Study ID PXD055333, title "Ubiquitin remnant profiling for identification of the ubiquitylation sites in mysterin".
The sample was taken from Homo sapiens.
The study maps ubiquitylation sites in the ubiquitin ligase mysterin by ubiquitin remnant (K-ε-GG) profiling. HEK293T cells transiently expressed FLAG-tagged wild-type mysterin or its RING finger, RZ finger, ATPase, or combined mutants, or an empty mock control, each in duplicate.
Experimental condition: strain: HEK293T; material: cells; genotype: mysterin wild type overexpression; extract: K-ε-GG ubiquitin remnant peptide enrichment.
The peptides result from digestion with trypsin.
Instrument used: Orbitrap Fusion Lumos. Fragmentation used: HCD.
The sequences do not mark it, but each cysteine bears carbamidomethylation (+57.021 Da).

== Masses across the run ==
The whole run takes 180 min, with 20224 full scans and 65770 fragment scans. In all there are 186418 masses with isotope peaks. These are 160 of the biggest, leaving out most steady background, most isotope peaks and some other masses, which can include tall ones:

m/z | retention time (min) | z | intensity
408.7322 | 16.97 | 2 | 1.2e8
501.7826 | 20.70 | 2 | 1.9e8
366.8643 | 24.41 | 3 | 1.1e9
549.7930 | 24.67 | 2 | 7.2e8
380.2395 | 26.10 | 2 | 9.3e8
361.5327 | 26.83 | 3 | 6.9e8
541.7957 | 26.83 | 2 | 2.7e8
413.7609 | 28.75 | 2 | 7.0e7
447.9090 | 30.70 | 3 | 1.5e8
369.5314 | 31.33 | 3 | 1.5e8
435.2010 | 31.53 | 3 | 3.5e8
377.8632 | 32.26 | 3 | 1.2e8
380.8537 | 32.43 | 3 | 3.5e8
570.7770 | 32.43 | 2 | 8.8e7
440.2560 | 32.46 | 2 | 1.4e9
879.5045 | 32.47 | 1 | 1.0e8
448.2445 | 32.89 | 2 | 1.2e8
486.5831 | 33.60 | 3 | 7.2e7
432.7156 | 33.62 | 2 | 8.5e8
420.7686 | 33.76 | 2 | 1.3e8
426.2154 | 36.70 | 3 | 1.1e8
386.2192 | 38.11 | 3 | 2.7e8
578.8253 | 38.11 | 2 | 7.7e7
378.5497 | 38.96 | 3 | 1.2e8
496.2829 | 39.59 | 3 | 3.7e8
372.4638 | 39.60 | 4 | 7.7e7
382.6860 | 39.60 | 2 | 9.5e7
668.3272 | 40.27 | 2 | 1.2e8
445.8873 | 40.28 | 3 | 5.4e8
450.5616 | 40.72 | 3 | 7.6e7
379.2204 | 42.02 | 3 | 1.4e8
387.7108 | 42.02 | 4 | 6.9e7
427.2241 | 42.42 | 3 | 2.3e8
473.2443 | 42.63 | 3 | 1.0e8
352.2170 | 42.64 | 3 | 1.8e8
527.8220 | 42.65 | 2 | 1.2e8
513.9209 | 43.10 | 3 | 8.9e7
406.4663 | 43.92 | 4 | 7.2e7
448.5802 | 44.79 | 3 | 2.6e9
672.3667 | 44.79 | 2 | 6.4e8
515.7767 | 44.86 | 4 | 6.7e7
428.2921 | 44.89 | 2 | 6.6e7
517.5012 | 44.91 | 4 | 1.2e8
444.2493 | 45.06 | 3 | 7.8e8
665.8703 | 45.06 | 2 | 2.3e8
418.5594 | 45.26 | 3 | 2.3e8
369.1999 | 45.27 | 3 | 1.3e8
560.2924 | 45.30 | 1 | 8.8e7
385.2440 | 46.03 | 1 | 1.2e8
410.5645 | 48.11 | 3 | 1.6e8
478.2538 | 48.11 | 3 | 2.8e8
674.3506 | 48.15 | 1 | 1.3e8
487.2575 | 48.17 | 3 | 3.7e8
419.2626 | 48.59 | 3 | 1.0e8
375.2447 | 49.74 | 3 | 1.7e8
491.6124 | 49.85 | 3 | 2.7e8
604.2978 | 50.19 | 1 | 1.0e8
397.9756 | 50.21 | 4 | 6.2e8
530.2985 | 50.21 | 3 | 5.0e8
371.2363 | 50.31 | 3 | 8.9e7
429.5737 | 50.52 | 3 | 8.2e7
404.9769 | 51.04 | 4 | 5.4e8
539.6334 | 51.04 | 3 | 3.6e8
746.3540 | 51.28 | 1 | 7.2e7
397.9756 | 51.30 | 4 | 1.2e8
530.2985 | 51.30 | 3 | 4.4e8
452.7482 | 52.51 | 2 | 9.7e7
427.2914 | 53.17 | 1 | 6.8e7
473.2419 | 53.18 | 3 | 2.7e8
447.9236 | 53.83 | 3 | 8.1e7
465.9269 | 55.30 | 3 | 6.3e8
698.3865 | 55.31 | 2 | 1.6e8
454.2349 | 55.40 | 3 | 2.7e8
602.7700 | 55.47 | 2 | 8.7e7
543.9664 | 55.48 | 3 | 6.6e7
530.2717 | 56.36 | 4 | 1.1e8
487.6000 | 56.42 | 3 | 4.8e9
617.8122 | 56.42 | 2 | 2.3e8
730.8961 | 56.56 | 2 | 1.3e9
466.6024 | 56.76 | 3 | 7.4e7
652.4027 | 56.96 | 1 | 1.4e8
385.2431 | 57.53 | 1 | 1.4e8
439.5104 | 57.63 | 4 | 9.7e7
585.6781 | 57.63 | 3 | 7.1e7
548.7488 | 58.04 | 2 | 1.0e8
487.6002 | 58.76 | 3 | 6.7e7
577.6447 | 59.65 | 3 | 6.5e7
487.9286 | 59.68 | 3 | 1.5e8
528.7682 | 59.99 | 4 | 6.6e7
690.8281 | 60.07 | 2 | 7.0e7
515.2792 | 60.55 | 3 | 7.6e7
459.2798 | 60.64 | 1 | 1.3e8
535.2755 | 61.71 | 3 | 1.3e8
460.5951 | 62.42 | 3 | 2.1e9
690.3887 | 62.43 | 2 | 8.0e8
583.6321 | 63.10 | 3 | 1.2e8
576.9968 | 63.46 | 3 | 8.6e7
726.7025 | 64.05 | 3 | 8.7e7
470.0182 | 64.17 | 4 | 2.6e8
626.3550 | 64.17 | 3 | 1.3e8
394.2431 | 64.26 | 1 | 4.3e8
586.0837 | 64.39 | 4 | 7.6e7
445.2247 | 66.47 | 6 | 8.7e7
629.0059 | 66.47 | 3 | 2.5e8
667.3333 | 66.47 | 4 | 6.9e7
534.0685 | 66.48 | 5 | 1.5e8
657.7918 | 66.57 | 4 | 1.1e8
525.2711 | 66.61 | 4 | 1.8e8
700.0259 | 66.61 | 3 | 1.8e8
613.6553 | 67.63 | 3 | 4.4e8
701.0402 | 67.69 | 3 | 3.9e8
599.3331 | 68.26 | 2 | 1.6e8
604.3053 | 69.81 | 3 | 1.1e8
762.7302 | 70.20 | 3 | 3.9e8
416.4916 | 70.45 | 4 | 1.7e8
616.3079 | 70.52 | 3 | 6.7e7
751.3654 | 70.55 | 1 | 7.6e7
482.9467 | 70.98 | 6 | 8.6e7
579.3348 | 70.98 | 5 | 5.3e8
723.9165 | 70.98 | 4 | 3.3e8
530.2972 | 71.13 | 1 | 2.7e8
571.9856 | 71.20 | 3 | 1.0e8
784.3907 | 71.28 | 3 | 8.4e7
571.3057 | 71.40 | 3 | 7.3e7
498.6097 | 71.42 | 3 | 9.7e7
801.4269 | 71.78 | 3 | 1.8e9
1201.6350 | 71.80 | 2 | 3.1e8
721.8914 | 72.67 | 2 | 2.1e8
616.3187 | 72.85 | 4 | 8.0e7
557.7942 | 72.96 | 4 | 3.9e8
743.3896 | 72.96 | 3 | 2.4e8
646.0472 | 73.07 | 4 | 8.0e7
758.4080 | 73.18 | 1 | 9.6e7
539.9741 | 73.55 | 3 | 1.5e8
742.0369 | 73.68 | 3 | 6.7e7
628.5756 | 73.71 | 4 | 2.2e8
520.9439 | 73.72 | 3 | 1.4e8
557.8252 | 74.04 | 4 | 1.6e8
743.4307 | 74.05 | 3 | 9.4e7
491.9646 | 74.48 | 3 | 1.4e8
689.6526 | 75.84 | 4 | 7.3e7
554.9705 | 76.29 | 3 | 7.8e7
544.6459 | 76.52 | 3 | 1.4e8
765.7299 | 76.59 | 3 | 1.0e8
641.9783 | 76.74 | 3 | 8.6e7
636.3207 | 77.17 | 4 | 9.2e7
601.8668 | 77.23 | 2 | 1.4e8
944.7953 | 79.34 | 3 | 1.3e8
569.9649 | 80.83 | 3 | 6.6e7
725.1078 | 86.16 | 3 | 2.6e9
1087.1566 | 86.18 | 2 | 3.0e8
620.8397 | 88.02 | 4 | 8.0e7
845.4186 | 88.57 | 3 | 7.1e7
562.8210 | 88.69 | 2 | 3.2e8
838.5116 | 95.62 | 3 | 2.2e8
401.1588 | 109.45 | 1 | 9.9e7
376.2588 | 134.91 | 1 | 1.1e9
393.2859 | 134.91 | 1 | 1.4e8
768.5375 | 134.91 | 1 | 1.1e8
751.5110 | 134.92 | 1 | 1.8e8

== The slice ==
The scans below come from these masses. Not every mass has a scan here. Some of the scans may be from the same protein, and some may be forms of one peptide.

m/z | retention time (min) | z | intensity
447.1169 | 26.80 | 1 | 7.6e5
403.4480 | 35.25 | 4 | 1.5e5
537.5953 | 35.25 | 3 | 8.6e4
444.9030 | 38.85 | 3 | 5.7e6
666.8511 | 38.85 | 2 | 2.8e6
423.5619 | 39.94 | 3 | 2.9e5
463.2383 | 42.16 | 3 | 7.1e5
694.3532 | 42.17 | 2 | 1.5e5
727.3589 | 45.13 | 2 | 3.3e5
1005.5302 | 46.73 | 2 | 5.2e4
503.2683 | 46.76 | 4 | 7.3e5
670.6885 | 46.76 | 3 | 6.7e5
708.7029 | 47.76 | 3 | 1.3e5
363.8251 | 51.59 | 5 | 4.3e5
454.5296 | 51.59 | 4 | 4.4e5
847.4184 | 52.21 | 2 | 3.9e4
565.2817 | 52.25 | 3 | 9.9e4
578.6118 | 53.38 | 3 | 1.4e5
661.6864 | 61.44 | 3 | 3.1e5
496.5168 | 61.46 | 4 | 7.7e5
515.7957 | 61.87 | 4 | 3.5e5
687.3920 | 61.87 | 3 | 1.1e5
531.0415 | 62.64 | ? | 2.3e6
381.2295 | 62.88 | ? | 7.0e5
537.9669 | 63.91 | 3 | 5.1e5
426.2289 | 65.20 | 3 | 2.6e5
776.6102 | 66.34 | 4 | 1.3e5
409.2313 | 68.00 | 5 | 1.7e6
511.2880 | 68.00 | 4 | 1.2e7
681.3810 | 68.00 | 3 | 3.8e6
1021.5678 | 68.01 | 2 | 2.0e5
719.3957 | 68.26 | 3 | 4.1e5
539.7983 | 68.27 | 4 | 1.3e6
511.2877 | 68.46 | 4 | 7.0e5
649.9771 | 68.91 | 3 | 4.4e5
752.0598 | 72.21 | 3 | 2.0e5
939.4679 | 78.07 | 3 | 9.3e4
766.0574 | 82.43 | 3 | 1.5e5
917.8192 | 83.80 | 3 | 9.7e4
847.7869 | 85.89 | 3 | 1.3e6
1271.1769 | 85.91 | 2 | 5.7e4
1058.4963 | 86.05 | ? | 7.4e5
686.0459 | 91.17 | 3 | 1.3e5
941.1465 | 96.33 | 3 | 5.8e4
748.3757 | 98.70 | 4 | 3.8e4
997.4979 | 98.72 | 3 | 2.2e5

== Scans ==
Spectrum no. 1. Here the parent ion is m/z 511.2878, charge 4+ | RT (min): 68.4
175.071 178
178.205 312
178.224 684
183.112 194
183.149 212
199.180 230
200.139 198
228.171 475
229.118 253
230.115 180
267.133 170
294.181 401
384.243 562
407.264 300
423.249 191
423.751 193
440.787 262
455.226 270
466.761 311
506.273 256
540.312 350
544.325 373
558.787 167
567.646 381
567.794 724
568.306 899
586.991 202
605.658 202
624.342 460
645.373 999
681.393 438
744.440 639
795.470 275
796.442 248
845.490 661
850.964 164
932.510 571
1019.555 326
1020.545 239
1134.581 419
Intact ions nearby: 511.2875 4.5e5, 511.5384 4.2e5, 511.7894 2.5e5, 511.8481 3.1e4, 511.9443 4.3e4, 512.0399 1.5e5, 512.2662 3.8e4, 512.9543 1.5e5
Fragment ions:
294.181 → y2
407.264 → y3
544.325 → y4
645.373 → y5
744.440 → y6
845.490 → y7
423.249 → y7^2+
466.761 → y8^2+
1019.555 → y9
1134.581 → y10
567.794 → y10^2+
624.342 → y11^2+
850.964 → y15^2+
567.646 → y15^3+
795.470 → b6
558.787 → y10-18^2+
175.071 → int(SS)
229.118 → int(LD)
423.751 → y7^2+ iso1
Likeliest peptide: K(gg)VPDKLLDSSTVTHLFK, 0.65; else KVPDK(gg)LLDSSTVTHLFK, 0.35
These differ only in where the modification sits.

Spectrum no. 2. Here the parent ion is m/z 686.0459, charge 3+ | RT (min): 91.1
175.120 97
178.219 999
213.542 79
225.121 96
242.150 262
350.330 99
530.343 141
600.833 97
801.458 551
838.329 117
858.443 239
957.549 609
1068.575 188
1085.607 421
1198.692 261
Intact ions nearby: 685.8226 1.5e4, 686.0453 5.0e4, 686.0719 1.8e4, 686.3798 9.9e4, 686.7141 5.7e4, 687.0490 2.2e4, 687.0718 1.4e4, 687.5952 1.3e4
Fragment ions:
175.120 → y1
530.343 → y3
801.458 → y6
957.549 → y8
1085.607 → y9
1198.692 → y10
242.150 → b2
858.443 → b8
1068.575 → y9-17
225.121 → b2-17
Likeliest peptide: LQGSVMELLQGVDGVIK(gg)R, 0.90

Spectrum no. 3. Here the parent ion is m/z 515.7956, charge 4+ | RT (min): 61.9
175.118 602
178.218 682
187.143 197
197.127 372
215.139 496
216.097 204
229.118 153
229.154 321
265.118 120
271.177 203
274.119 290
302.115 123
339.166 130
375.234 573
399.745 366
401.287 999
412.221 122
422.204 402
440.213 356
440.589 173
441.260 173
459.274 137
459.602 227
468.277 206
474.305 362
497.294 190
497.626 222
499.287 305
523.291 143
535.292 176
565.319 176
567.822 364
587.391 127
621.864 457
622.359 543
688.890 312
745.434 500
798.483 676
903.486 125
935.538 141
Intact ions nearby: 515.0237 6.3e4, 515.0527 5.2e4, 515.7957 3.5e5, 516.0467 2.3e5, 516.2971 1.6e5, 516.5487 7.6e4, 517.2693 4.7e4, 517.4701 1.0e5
Fragment ions:
175.118 → y1
375.234 → y3
474.305 → y4
587.391 → y5
798.483 → y7
399.745 → y7^2+
935.538 → y8
468.277 → y8^2+
567.822 → y10^2+
688.890 → y11^2+
459.602 → y11^3+
745.434 → y12^2+
497.294 → y12^3+
499.287 → b8^2+
459.274 → y8-18^2+
523.291 → y9-18^2+
339.166 → b3-18
440.213 → b4-18
215.139 → a2
216.097 → int(NT)
497.626 → y12^3+ iso1
Likeliest peptide: EINTILK(gg)AQHPNIVTVR, 0.99

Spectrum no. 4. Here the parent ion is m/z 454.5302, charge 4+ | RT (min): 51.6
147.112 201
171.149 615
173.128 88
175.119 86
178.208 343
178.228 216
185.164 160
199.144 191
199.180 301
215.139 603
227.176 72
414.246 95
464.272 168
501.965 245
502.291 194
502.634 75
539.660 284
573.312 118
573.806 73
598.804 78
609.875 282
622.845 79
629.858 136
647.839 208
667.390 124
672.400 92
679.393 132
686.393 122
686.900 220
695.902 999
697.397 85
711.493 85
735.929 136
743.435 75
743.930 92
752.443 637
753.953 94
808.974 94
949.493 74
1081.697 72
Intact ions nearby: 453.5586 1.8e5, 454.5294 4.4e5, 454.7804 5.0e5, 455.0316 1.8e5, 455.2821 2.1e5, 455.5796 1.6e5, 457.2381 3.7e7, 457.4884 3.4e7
Fragment ions:
147.112 → y1
173.128 → y3^2+
711.493 → y6
1081.697 → y8
609.875 → y9^2+
667.390 → y10^2+
695.902 → y11^2+
464.272 → y11^3+
752.443 → y12^2+
501.965 → y12^3+
808.974 → y13^2+
539.660 → y13^3+
199.144 → b2
735.929 → b12^2+
686.900 → y11-18^2+
743.435 → y12-18^2+
743.930 → y12-17^2+
171.149 → a2
199.180 → int(LL-28)
227.176 → int(LL)
Likeliest peptide: VVLLGDHK(gg)QLRPVVK, 0.99

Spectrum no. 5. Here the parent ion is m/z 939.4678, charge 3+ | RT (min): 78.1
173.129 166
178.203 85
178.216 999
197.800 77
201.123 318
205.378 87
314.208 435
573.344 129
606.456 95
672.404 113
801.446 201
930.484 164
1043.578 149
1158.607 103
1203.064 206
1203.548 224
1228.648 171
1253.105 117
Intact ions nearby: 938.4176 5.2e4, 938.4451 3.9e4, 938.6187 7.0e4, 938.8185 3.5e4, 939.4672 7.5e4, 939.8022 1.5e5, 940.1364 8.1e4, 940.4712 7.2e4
Fragment ions:
573.344 → y5
672.404 → y6
801.446 → y7
930.484 → y8
1043.578 → y9
1228.648 → y11
201.123 → b2
314.208 → b3
173.129 → a2
Likeliest peptide: SLLVSTDEGNENSK(gg)ANLEEVAEVVR, 0.90

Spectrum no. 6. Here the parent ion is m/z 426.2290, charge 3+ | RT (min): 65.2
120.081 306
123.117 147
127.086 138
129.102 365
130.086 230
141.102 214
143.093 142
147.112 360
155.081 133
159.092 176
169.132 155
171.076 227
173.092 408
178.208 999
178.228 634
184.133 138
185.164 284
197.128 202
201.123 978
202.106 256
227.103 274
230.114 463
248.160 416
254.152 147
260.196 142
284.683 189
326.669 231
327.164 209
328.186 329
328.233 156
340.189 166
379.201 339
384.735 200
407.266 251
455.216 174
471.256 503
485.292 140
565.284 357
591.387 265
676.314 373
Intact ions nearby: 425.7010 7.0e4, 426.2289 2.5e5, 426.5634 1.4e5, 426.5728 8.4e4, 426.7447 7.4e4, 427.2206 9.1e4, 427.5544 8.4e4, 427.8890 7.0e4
Fragment ions:
147.112 → y1
248.160 → y2
379.201 → y3
565.284 → y4
471.256 → b3
129.102 → y1-18
130.086 → y1-17
676.314 → y5-17
201.123 → a2
159.092 → immonium W
Likeliest peptide: DLK(gg)IQWMTK, 0.99

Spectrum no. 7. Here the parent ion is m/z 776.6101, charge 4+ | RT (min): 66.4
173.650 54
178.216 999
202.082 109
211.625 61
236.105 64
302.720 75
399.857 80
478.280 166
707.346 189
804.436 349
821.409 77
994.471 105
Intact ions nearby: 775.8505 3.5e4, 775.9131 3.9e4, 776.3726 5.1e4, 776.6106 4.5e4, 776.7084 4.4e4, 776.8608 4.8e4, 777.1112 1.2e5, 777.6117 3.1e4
Fragment ions:
478.280 → y4
707.346 → y6
994.471 → y9
202.082 → b2
Likeliest peptide: SNSVEM(ox)DWVLK(gg)HTGPNSPDTANDGFVR, 0.60

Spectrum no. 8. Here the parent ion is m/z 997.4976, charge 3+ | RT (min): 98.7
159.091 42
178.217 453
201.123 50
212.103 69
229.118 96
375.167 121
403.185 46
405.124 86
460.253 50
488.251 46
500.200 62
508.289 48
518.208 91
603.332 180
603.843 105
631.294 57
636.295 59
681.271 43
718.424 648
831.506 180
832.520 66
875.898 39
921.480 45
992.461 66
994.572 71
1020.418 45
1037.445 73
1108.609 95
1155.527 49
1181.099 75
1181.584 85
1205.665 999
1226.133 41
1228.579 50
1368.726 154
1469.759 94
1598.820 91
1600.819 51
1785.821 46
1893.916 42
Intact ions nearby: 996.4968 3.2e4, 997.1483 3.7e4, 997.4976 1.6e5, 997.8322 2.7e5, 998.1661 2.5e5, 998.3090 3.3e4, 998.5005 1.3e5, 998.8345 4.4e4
Fragment ions:
508.289 → y4
718.424 → y6
831.506 → y7
994.572 → y8
1108.609 → y9
1205.665 → y10
603.332 → y10^2+
1368.726 → y11
1469.759 → y12
1598.820 → y13
229.118 → b2
403.185 → b4
518.208 → b5
631.294 → b6
1037.445 → b9
1785.821 → b14
500.200 → b5-18
1020.418 → b9-17
201.123 → a2
212.103 → int(PN)
375.167 → int(YPN)
405.124 → int(DSSD)
488.251 → int(PNYL)
636.295 → int(K(gg)ETY)
Likeliest peptide: LDSSDIYNELK(gg)ETYPNYLPLYVAR, 0.99

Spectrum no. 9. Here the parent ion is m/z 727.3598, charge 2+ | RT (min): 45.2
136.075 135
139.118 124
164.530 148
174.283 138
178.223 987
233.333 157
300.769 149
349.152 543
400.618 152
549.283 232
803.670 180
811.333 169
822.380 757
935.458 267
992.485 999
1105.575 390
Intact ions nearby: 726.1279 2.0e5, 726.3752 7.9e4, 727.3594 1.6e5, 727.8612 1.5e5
Fragment ions:
549.283 → y3
822.380 → y6
935.458 → y7
992.485 → y8
1105.575 → y9
349.152 → b3
136.075 → immonium Y
Likeliest peptide: YGQLGLGTDCK(gg)K, 0.70; else YGQLGLGTDCKK(gg), 0.15
These differ only in where the modification sits.

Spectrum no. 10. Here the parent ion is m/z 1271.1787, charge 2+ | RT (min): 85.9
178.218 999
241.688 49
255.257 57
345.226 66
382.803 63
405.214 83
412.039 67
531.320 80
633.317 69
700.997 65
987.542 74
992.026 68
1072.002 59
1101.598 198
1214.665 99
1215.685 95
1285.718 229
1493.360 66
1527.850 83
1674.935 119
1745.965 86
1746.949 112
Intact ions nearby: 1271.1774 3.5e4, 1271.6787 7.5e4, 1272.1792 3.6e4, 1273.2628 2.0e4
Fragment ions:
345.226 → y3
531.320 → y5
987.542 → y10
1101.598 → y11
1214.665 → y12
1285.718 → y13
1527.850 → y14
1674.935 → y15
1745.965 → y16
405.214 → b3
633.317 → b5
Likeliest peptide: LYQVEYAFK(gg)AINQGGLTSVAVR, 0.99

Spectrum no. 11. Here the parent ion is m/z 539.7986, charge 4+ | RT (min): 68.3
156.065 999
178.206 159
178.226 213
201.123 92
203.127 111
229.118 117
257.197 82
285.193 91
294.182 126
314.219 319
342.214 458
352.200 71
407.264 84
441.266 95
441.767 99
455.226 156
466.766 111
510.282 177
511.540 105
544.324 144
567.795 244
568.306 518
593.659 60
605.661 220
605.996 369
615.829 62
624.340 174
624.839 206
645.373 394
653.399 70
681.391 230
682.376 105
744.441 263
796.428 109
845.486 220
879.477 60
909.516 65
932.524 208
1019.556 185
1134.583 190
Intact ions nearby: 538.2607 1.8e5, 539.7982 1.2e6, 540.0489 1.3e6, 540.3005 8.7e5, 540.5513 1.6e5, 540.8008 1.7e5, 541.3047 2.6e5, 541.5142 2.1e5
Fragment ions:
294.182 → y2
407.264 → y3
544.324 → y4
645.373 → y5
744.441 → y6
845.486 → y7
932.524 → y8
466.766 → y8^2+
1019.556 → y9
510.282 → y9^2+
1134.583 → y10
567.795 → y10^2+
624.340 → y11^2+
605.661 → y15^3+
342.214 → b2
796.428 → b5
909.516 → b6
615.829 → y11-17^2+
314.219 → a2
201.123 → int(TV)
229.118 → int(LD)
352.200 → int(THL)
455.226 → int(PDK(gg))
681.391 → int(PDK(gg)LL)
605.996 → y15^3+ iso1
624.839 → y11^2+ iso1
Likeliest peptide: K(gg)VPDK(gg)LLDSSTVTHLFK, 0.85

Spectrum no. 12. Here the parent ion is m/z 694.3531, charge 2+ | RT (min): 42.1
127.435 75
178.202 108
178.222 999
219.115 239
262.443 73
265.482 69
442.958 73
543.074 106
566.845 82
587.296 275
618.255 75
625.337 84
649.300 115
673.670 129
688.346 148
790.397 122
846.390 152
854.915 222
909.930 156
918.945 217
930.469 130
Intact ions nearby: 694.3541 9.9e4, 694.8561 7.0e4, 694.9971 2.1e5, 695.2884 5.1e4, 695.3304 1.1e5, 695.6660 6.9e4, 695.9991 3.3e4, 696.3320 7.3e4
Fragment ions:
587.296 → y5
688.346 → y6
930.469 → y7
Likeliest peptide: ELSQK(gg)TPPSMR, 0.90

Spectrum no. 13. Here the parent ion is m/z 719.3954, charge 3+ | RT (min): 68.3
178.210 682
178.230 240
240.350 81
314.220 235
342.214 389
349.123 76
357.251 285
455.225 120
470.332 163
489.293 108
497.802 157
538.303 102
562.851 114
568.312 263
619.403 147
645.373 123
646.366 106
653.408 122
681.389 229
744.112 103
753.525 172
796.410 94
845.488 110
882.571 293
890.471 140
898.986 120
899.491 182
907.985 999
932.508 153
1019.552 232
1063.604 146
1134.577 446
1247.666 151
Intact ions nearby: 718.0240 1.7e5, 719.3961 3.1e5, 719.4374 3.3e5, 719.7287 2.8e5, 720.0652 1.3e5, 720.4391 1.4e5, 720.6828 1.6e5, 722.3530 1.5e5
Fragment ions:
645.373 → y5
845.488 → y7
1019.552 → y9
1134.577 → y10
1247.666 → y11
907.985 → y15^2+
342.214 → b2
898.986 → y15-18^2+
314.220 → a2
455.225 → int(PDK(gg))
568.312 → int(PDK(gg)L)
681.389 → int(PDK(gg)LL)
899.491 → y15-18^2+ iso1
Likeliest peptide: K(gg)VPDK(gg)LLDSSTVTHLFK, 0.40

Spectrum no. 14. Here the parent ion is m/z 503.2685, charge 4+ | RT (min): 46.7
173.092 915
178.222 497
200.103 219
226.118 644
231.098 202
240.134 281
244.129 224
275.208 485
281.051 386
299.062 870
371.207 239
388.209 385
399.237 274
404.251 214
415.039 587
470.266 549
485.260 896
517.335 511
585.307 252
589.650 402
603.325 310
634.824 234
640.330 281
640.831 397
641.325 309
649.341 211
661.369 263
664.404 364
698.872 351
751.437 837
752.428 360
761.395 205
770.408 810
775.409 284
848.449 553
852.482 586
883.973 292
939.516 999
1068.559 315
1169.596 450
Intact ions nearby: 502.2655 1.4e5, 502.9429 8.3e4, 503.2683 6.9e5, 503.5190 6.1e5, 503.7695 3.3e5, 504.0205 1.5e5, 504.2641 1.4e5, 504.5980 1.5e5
Fragment ions:
275.208 → y2
404.251 → y3
517.335 → y4
664.404 → y5
751.437 → y6
852.482 → y7
939.516 → y8
470.266 → y8^2+
1068.559 → y9
1169.596 → y10
585.307 → y10^2+
649.341 → y11^2+
770.408 → y12^2+
848.449 → y14^2+
883.973 → y15^2+
589.650 → y15^3+
173.092 → b2
244.129 → b3
640.330 → y11-18^2+
640.831 → y11-17^2+
761.395 → y12-18^2+
226.118 → b3-18
200.103 → int(AAG)
231.098 → int(TE)
371.207 → int(K(gg)Q)
399.237 → int(GVK(gg))
Likeliest peptide: ATAAGVK(gg)QTESTSFLEKK, 0.99

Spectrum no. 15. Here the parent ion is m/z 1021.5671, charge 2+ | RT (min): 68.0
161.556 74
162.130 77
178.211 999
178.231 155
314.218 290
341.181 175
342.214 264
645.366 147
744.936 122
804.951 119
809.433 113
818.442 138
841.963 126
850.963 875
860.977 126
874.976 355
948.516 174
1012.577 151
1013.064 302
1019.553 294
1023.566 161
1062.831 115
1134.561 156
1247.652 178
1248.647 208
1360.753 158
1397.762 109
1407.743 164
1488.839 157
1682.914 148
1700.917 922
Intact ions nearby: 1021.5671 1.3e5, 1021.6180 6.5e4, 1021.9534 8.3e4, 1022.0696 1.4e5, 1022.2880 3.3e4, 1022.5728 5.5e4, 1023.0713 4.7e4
Relative to scan 11, this peptide measures about 114.05 Da lighter. The peaks in common include that scan's b2, y5, y9 and y10.
Fragment ions:
645.366 → y5
1019.553 → y9
1134.561 → y10
1247.652 → y11
1360.753 → y12
1488.839 → y13
744.936 → y13^2+
1700.917 → y15
850.963 → y15^2+
342.214 → b2
1023.566 → b8
1397.762 → b12
818.442 → b14^2+
874.976 → b15^2+
948.516 → b16^2+
1682.914 → y15-18
841.963 → y15-18^2+
809.433 → b14-18^2+
314.218 → a2
1012.577 → p-18^2+
1013.064 → p-17^2+
341.181 → int(PDK)
1248.647 → y11 iso1
Likeliest peptide: K(gg)VPDKLLDSSTVTHLFK, 0.99

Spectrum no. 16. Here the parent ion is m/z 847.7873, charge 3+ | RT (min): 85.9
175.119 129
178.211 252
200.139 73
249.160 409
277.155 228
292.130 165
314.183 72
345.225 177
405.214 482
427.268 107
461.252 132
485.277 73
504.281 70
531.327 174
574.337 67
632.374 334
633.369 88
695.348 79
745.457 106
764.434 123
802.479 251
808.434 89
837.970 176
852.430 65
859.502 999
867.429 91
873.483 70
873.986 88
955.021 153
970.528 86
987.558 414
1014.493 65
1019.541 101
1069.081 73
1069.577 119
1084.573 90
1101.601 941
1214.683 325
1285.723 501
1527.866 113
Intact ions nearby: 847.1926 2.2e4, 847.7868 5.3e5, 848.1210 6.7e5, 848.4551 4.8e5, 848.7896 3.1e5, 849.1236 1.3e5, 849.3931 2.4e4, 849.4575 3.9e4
The same neutral mass as scan 10, in a different charge state and at about the same time. Shared peaks include scan 10's b3, y3, y5, y10, y11, y12, y13 and y14.
Fragment ions:
175.119 → y1
345.225 → y3
531.327 → y5
632.374 → y6
745.457 → y7
802.479 → y8
859.502 → y9
987.558 → y10
1101.601 → y11
1214.683 → y12
1285.723 → y13
1527.866 → y14
764.434 → y14^2+
837.970 → y15^2+
873.483 → y16^2+
955.021 → y17^2+
1019.541 → y18^2+
1069.081 → y19^2+
277.155 → b2
405.214 → b3
504.281 → b4
867.429 → b7
1014.493 → b8
427.268 → y4-17
970.528 → y10-17
485.277 → y10-18^2+
1084.573 → y11-17
249.160 → a2
292.130 → int(YQ)
314.183 → int(K(gg)A)
461.252 → int(AFK(gg))
574.337 → int(FK(gg)AI)
873.986 → y16^2+ iso1
1069.577 → y19^2+ iso1
Likeliest peptide: LYQVEYAFK(gg)AINQGGLTSVAVR, 0.99

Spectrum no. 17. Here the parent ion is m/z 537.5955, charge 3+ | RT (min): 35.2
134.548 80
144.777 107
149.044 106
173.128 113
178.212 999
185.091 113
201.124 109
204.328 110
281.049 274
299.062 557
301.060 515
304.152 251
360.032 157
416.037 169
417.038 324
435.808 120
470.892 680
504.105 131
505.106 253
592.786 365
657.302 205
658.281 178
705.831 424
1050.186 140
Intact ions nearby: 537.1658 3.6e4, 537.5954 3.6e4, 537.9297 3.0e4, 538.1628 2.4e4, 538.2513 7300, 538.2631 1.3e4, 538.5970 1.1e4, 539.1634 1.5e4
Fragment ions:
658.281 → y5
592.786 → y9^2+
657.302 → y10^2+
705.831 → y11^2+
470.892 → y11^3+
201.124 → b2
173.128 → a2
Likeliest peptide: LSPEGQK(gg)VDHCAR, 0.90

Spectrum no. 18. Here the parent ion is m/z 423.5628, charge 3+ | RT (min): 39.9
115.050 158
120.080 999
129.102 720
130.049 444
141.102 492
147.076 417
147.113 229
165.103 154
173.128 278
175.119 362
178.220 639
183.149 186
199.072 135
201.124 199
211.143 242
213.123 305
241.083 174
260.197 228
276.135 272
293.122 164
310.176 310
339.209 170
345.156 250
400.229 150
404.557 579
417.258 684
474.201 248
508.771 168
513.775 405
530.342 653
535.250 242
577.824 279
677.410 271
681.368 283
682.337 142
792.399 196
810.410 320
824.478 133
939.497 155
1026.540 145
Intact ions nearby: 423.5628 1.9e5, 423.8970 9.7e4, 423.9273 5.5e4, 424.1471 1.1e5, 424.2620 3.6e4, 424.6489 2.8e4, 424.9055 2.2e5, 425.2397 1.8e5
Fragment ions:
175.119 → y1
417.258 → y3
530.342 → y4
677.410 → y5
339.209 → y5^2+
824.478 → y6
1026.540 → y8
513.775 → y8^2+
400.229 → y3-17
120.080 → immonium F
Likeliest peptide: K(gg)SDFFINKR, 0.99

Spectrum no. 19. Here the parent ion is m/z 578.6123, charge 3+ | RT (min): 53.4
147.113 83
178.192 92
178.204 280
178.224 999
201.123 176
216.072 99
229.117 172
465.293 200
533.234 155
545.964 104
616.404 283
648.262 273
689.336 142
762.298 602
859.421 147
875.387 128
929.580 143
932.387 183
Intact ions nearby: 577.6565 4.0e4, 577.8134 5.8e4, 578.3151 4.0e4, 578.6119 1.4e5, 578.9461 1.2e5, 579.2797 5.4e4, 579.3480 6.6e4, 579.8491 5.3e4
Fragment ions:
533.234 → y4
648.262 → y5
762.298 → y6
875.387 → y7
689.336 → b5
Likeliest peptide: NK(gg)FGQLGLNDENDR, 0.90

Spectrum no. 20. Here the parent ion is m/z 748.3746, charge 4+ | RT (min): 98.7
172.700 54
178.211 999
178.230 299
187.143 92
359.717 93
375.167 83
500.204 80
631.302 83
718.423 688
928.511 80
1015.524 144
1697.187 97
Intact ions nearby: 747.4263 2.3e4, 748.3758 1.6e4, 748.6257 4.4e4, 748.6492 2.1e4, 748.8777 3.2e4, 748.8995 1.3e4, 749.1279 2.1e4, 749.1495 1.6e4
Fragment ions:
718.423 → y6
359.717 → y6^2+
631.302 → b6
500.204 → b5-18
375.167 → int(YPN)
Likeliest peptide: LDSSDIYNELK(gg)ETYPNYLPLYVAR, 0.60

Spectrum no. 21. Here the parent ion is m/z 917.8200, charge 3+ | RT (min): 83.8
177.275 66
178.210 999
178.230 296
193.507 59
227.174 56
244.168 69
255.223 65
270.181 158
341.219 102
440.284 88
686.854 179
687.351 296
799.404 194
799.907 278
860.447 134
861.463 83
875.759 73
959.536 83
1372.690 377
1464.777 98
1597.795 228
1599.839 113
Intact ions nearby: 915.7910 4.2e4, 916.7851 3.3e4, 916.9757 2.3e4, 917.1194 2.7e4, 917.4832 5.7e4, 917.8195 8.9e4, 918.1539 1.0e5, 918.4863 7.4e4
Fragment ions:
244.168 → y2
860.447 → y7
1372.690 → y12
686.854 → y12^2+
1597.795 → y15
799.404 → y15^2+
270.181 → b3
687.351 → y12^2+ iso1
799.907 → y15^2+ iso1
Likeliest peptide: GVLIAVLDTGVDPGAPGMQVTTDGK(gg)PK isolated at M+1, 0.55

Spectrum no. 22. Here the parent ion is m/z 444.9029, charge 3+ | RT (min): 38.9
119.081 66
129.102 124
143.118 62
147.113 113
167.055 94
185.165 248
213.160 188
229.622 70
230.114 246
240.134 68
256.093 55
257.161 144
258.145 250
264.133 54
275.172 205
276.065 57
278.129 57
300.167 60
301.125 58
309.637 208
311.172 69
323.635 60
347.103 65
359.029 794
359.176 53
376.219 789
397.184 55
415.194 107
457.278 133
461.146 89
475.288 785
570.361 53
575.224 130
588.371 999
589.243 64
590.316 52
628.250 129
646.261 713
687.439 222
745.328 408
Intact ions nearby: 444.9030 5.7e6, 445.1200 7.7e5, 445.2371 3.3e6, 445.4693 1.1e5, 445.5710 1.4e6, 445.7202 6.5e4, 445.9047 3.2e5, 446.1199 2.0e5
Fragment ions:
147.113 → y1
275.172 → y2
376.219 → y3
475.288 → y4
588.371 → y5
687.439 → y6
300.167 → b2
415.194 → b3
575.224 → b4
646.261 → b5
323.635 → b5^2+
745.328 → b6
129.102 → y1-18
257.161 → y2-18
258.145 → y2-17
457.278 → y4-18
570.361 → y5-18
397.184 → b3-18
628.250 → b5-18
185.165 → int(VI-28)
213.160 → int(VI)
230.114 → int(TQ)
276.065 → int(DC)
347.103 → int(DCA)
589.243 → int(K(gg)DCA)
Likeliest peptide: GK(gg)DCAVIVTQK, 0.99

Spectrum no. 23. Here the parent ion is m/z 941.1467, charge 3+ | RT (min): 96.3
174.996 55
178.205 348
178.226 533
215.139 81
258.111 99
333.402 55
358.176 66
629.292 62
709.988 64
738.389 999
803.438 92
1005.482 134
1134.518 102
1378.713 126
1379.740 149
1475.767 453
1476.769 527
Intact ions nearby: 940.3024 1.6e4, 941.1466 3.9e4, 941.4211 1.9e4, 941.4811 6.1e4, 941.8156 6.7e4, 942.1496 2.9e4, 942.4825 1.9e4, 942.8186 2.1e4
Fragment ions:
803.438 → y6
1378.713 → y11
1475.767 → y12
738.389 → y12^2+
1005.482 → b8
1134.518 → b9
629.292 → b5-18
215.139 → a2
258.111 → int(QE)
358.176 → int(PPY)
1476.769 → y12 iso1
Likeliest peptide: ELFQEMNIELVPPYMIASK(gg)EAVR, 0.60

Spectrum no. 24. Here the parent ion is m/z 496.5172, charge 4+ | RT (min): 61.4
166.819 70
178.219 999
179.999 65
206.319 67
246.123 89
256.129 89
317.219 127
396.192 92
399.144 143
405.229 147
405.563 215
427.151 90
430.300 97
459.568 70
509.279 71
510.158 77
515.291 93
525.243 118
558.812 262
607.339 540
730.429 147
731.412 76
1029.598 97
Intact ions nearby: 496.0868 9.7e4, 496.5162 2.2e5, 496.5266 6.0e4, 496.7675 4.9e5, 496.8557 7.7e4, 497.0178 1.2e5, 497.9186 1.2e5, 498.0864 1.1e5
Fragment ions:
317.219 → y3
430.300 → y4
730.429 → y6
1029.598 → y8
515.291 → y8^2+
558.812 → y9^2+
607.339 → y10^2+
405.229 → y10^3+
256.129 → int(PAS)
405.563 → y10^3+ iso1
Likeliest peptide: IPASWTNPSGK(gg)YHIGIK, 0.90

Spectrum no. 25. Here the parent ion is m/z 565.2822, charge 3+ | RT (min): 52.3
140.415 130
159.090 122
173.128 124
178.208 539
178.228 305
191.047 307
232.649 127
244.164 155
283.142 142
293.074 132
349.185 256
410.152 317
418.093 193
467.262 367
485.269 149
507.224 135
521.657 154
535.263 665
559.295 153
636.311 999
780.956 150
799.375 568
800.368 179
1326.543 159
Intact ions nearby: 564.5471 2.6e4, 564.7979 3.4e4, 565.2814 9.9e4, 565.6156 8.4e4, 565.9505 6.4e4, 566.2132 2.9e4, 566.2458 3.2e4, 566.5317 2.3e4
Fragment ions:
349.185 → y3
535.263 → y4
636.311 → y5
799.375 → y6
485.269 → b3
467.262 → b3-18
283.142 → int(PAN)
507.224 → int(NQYT)
159.090 → immonium W
Likeliest peptide: EK(gg)LPANQYTWSSR, 0.90

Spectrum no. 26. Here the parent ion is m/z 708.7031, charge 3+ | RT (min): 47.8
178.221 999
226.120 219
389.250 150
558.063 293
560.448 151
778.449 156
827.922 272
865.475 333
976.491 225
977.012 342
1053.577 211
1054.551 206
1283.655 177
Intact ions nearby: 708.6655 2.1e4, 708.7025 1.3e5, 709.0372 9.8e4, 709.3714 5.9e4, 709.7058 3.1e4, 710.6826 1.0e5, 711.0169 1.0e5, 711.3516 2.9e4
Fragment ions:
389.250 → y2
778.449 → y5
865.475 → y6
1053.577 → y8
1283.655 → y10
976.491 → y16^2+
226.120 → b3-18
Likeliest peptide: ATAAGVK(gg)QTESTSFLEK(gg)K, 0.35

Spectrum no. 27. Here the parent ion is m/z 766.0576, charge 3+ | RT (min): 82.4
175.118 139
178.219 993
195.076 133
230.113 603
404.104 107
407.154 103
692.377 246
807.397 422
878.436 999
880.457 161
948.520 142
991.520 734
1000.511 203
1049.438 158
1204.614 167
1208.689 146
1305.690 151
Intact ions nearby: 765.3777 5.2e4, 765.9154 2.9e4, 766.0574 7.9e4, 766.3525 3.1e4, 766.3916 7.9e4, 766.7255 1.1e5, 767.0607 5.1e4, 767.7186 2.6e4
Fragment ions:
175.118 → y1
692.377 → y5
807.397 → y6
878.436 → y7
991.520 → y8
1204.614 → y10
1305.690 → y11
230.113 → b2
407.154 → int(QYD)
Likeliest peptide: TQIQYDK(gg)TNVLADFEQLR, 0.90

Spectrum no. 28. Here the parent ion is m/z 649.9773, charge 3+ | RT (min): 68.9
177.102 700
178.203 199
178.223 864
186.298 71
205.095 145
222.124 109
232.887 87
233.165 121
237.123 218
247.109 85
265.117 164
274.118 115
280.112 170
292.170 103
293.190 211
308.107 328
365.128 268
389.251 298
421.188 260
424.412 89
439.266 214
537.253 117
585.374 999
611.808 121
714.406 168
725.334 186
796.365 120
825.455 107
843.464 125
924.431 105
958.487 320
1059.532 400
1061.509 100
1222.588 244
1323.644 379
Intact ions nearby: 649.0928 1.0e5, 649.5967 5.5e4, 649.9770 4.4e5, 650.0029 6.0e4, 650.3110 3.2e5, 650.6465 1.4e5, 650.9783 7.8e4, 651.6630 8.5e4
Fragment ions:
389.251 → y2
585.374 → y4
293.190 → y4^2+
714.406 → y5
843.464 → y6
958.487 → y7
1059.532 → y8
1222.588 → y9
611.808 → y9^2+
1323.644 → y10
205.095 → b2
365.128 → b3
825.455 → y6-18
177.102 → a2
237.123 → int(TY-28)
247.109 → int(TY-18)
265.117 → int(TY)
280.112 → int(FC-28)
308.107 → int(FC)
421.188 → int(CFI)
439.266 → int(PVK(gg))
Likeliest peptide: GFCFITYTDEEPVK(gg)K, 0.98

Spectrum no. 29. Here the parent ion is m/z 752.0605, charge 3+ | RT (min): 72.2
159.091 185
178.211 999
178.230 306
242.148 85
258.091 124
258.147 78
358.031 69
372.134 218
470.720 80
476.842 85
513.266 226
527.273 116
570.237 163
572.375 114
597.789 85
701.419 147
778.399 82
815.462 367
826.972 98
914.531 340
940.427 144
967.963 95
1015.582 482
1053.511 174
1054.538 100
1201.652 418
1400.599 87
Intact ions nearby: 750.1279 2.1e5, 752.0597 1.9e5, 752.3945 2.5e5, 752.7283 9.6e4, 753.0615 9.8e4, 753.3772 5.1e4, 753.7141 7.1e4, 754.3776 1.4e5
Fragment ions:
572.375 → y5
701.419 → y6
815.462 → y7
914.531 → y8
1015.582 → y9
1201.652 → y10
258.091 → b2
372.134 → b3
570.237 → b5
940.427 → b7
470.720 → b7^2+
1053.511 → b8
1054.538 → b17^2+
258.147 → y2-17
242.148 → int(QI)
159.091 → immonium W
Likeliest peptide: CPNPTK(gg)QIWTVNEALIQK, 0.99

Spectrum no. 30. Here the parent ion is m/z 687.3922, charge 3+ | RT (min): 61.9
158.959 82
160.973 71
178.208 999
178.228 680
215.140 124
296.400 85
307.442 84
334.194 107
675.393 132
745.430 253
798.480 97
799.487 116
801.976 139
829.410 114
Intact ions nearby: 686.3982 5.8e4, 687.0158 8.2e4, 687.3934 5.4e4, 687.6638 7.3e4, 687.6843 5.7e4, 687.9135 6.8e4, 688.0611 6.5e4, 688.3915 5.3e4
Fragment ions:
798.480 → y7
745.430 → y12^2+
801.976 → y13^2+
215.140 → a2
Likeliest peptide: EINTILK(gg)AQHPNIVTVR, 0.60

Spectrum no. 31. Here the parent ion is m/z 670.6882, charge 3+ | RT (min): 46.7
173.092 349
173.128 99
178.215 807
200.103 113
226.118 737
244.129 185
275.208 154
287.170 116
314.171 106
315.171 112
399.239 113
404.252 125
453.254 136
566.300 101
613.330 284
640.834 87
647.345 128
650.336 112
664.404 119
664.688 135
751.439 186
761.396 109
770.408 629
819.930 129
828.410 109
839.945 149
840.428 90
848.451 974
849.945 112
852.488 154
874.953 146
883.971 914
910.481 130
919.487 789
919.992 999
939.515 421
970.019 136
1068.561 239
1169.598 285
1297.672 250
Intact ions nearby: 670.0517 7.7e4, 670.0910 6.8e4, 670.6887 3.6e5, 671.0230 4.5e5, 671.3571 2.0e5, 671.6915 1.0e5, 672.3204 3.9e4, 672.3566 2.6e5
Same neutral mass as scan 14, at another charge and at about the same time. Shared peaks include that scan's y6, y7, y8, y9, y10, y12^2+, y14^2+ and y15^2+.
Fragment ions:
275.208 → y2
404.252 → y3
664.404 → y5
751.439 → y6
852.488 → y7
939.515 → y8
1068.561 → y9
1169.598 → y10
1297.672 → y11
770.408 → y12^2+
819.930 → y13^2+
848.451 → y14^2+
883.971 → y15^2+
919.487 → y16^2+
613.330 → y16^3+
970.019 → y17^2+
173.092 → b2
244.129 → b3
315.171 → b4
640.834 → y11-17^2+
761.396 → y12-18^2+
839.945 → y14-17^2+
874.953 → y15-18^2+
910.481 → y16-18^2+
226.118 → b3-18
453.254 → b6-18
287.170 → a4
664.688 → p-18^3+
200.103 → int(AAG)
399.239 → int(GVK(gg))
919.992 → y16^2+ iso1
Likeliest peptide: ATAAGVK(gg)QTESTSFLEKK, 0.99

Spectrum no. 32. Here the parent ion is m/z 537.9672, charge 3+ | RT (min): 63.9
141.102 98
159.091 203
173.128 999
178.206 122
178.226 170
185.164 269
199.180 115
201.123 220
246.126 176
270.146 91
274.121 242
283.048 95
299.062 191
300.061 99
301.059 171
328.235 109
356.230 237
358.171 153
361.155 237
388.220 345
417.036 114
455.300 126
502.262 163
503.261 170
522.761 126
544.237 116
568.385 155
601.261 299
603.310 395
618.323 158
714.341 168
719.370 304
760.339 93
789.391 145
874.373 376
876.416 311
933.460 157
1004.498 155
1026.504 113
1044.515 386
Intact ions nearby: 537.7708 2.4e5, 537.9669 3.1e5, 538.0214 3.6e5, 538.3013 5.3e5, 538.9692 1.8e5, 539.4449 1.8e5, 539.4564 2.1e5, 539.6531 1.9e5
Fragment ions:
388.220 → y4
502.262 → y5
603.310 → y6
789.391 → y7
876.416 → y8
1044.515 → y10
522.761 → y10^2+
455.300 → b3
568.385 → b4
1026.504 → y10-18
185.164 → a2
159.091 → immonium W
Likeliest peptide: VLK(gg)IPASWTNPSGK, 0.99

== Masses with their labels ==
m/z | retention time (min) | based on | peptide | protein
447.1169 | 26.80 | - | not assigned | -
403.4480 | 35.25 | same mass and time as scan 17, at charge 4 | LSPEGQK(gg)VDHCAR | TRIM5
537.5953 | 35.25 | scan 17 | LSPEGQK(gg)VDHCAR | TRIM5
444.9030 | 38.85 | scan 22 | GK(gg)DCAVIVTQK | PSMA6
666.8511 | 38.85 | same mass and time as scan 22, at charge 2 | GK(gg)DCAVIVTQK | PSMA6
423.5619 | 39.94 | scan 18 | K(gg)SDFFINKR | HERC4
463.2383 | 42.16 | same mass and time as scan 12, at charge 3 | ELSQK(gg)TPPSMR | ACTL6A (or a close relative)
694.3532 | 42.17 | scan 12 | ELSQK(gg)TPPSMR | ACTL6A (or a close relative)
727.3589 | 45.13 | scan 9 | YGQLGLGTDCK(gg)K (site uncertain) | HERC4
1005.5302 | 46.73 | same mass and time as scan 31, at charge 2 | ATAAGVK(gg)QTESTSFLEKK | PSMA6
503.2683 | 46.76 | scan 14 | ATAAGVK(gg)QTESTSFLEKK | PSMA6
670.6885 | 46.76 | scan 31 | ATAAGVK(gg)QTESTSFLEKK | PSMA6
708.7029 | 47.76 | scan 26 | ATAAGVK(gg)QTESTSFLEK(gg)K (only a guess) | PSMA6, if the peptide is right
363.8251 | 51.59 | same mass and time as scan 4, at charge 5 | VVLLGDHK(gg)QLRPVVK | HELZ2
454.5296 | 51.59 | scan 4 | VVLLGDHK(gg)QLRPVVK | HELZ2
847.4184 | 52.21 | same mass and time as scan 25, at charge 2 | EK(gg)LPANQYTWSSR | TPP2
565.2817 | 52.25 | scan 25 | EK(gg)LPANQYTWSSR | TPP2
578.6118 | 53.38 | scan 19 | NK(gg)FGQLGLNDENDR | HERC4
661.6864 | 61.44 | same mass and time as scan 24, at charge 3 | IPASWTNPSGK(gg)YHIGIK | TPP2
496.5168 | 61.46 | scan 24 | IPASWTNPSGK(gg)YHIGIK | TPP2
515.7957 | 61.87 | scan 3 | EINTILK(gg)AQHPNIVTVR | CDK11B (or a close relative)
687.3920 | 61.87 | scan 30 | EINTILK(gg)AQHPNIVTVR (uncertain) | CDK11B (or a close relative), if the peptide is right
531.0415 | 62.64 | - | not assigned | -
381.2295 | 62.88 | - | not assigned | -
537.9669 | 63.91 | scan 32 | VLK(gg)IPASWTNPSGK | TPP2
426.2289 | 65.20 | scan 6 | DLK(gg)IQWMTK | TPP2
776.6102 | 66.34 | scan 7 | SNSVEM(ox)DWVLK(gg)HTGPNSPDTANDGFVR (uncertain) | HNRNPH2, if the peptide is right
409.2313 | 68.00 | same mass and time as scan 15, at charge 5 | K(gg)VPDKLLDSSTVTHLFK | PSMA6
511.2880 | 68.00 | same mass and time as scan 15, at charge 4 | K(gg)VPDKLLDSSTVTHLFK | PSMA6
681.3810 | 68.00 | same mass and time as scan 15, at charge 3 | K(gg)VPDKLLDSSTVTHLFK | PSMA6
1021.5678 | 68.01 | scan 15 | K(gg)VPDKLLDSSTVTHLFK | PSMA6
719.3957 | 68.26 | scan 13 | K(gg)VPDK(gg)LLDSSTVTHLFK (only a guess) | PSMA6, if the peptide is right
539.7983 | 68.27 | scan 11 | K(gg)VPDK(gg)LLDSSTVTHLFK | PSMA6
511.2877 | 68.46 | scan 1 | K(gg)VPDKLLDSSTVTHLFK (site uncertain) | PSMA6
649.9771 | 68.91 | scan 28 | GFCFITYTDEEPVK(gg)K | HNRNPDL
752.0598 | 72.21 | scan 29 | CPNPTK(gg)QIWTVNEALIQK | HERC4
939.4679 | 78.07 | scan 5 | SLLVSTDEGNENSK(gg)ANLEEVAEVVR | HELZ2
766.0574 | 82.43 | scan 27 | TQIQYDK(gg)TNVLADFEQLR | TRIM5
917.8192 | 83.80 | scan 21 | GVLIAVLDTGVDPGAPGMQVTTDGK(gg)PK isolated at M+1 (uncertain) | TPP2, if the peptide is right
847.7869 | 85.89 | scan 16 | LYQVEYAFK(gg)AINQGGLTSVAVR | PSMA6
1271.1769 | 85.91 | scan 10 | LYQVEYAFK(gg)AINQGGLTSVAVR | PSMA6
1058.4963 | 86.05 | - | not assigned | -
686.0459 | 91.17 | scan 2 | LQGSVMELLQGVDGVIK(gg)R | TRIM5
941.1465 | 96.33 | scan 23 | ELFQEMNIELVPPYMIASK(gg)EAVR (uncertain) | ACTL6A, if the peptide is right
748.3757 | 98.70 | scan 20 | LDSSDIYNELK(gg)ETYPNYLPLYVAR (uncertain) | TPP2, if the peptide is right
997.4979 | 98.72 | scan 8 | LDSSDIYNELK(gg)ETYPNYLPLYVAR | TPP2

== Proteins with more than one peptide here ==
- Scans 1, 10, 11, 14, 15, 16, 22 and 31: 4 peptides of Proteasome subunit alpha type-6 (PSMA6, P60900). These scans cover residues 22-71 and 165-182 of its 246 residues. Scans 13 and 26 may belong here too.
- Scans 2, 17 and 27: 3 peptides of Tripartite motif-containing protein 5 (TRIM5, Q9C035). These scans cover residues 85-97, 172-189 and 239-256 of its 493 residues.
- Scans 4 and 5: 2 peptides of 3'-5' exoribonuclease HELZ2 (HELZ2, Q9BYK8). These scans cover residues 2630-2644 and 2725-2749 of its 2896 residues.
- Scans 6, 8, 24, 25 and 32: 5 peptides of Tripeptidyl-peptidase 2 (TPP2, P29144). These scans cover residues 96-115, 400-412 and 1027-1059 of its 1249 residues. Scans 20 and 21 may belong here too.
- Scans 9, 18, 19 and 29: 4 peptides of Probable E3 ubiquitin-protein ligase HERC4 (HERC4, Q5GLZ8). These scans cover residues 27-35, 166-177, 217-230 and 392-409 of its 1057 residues.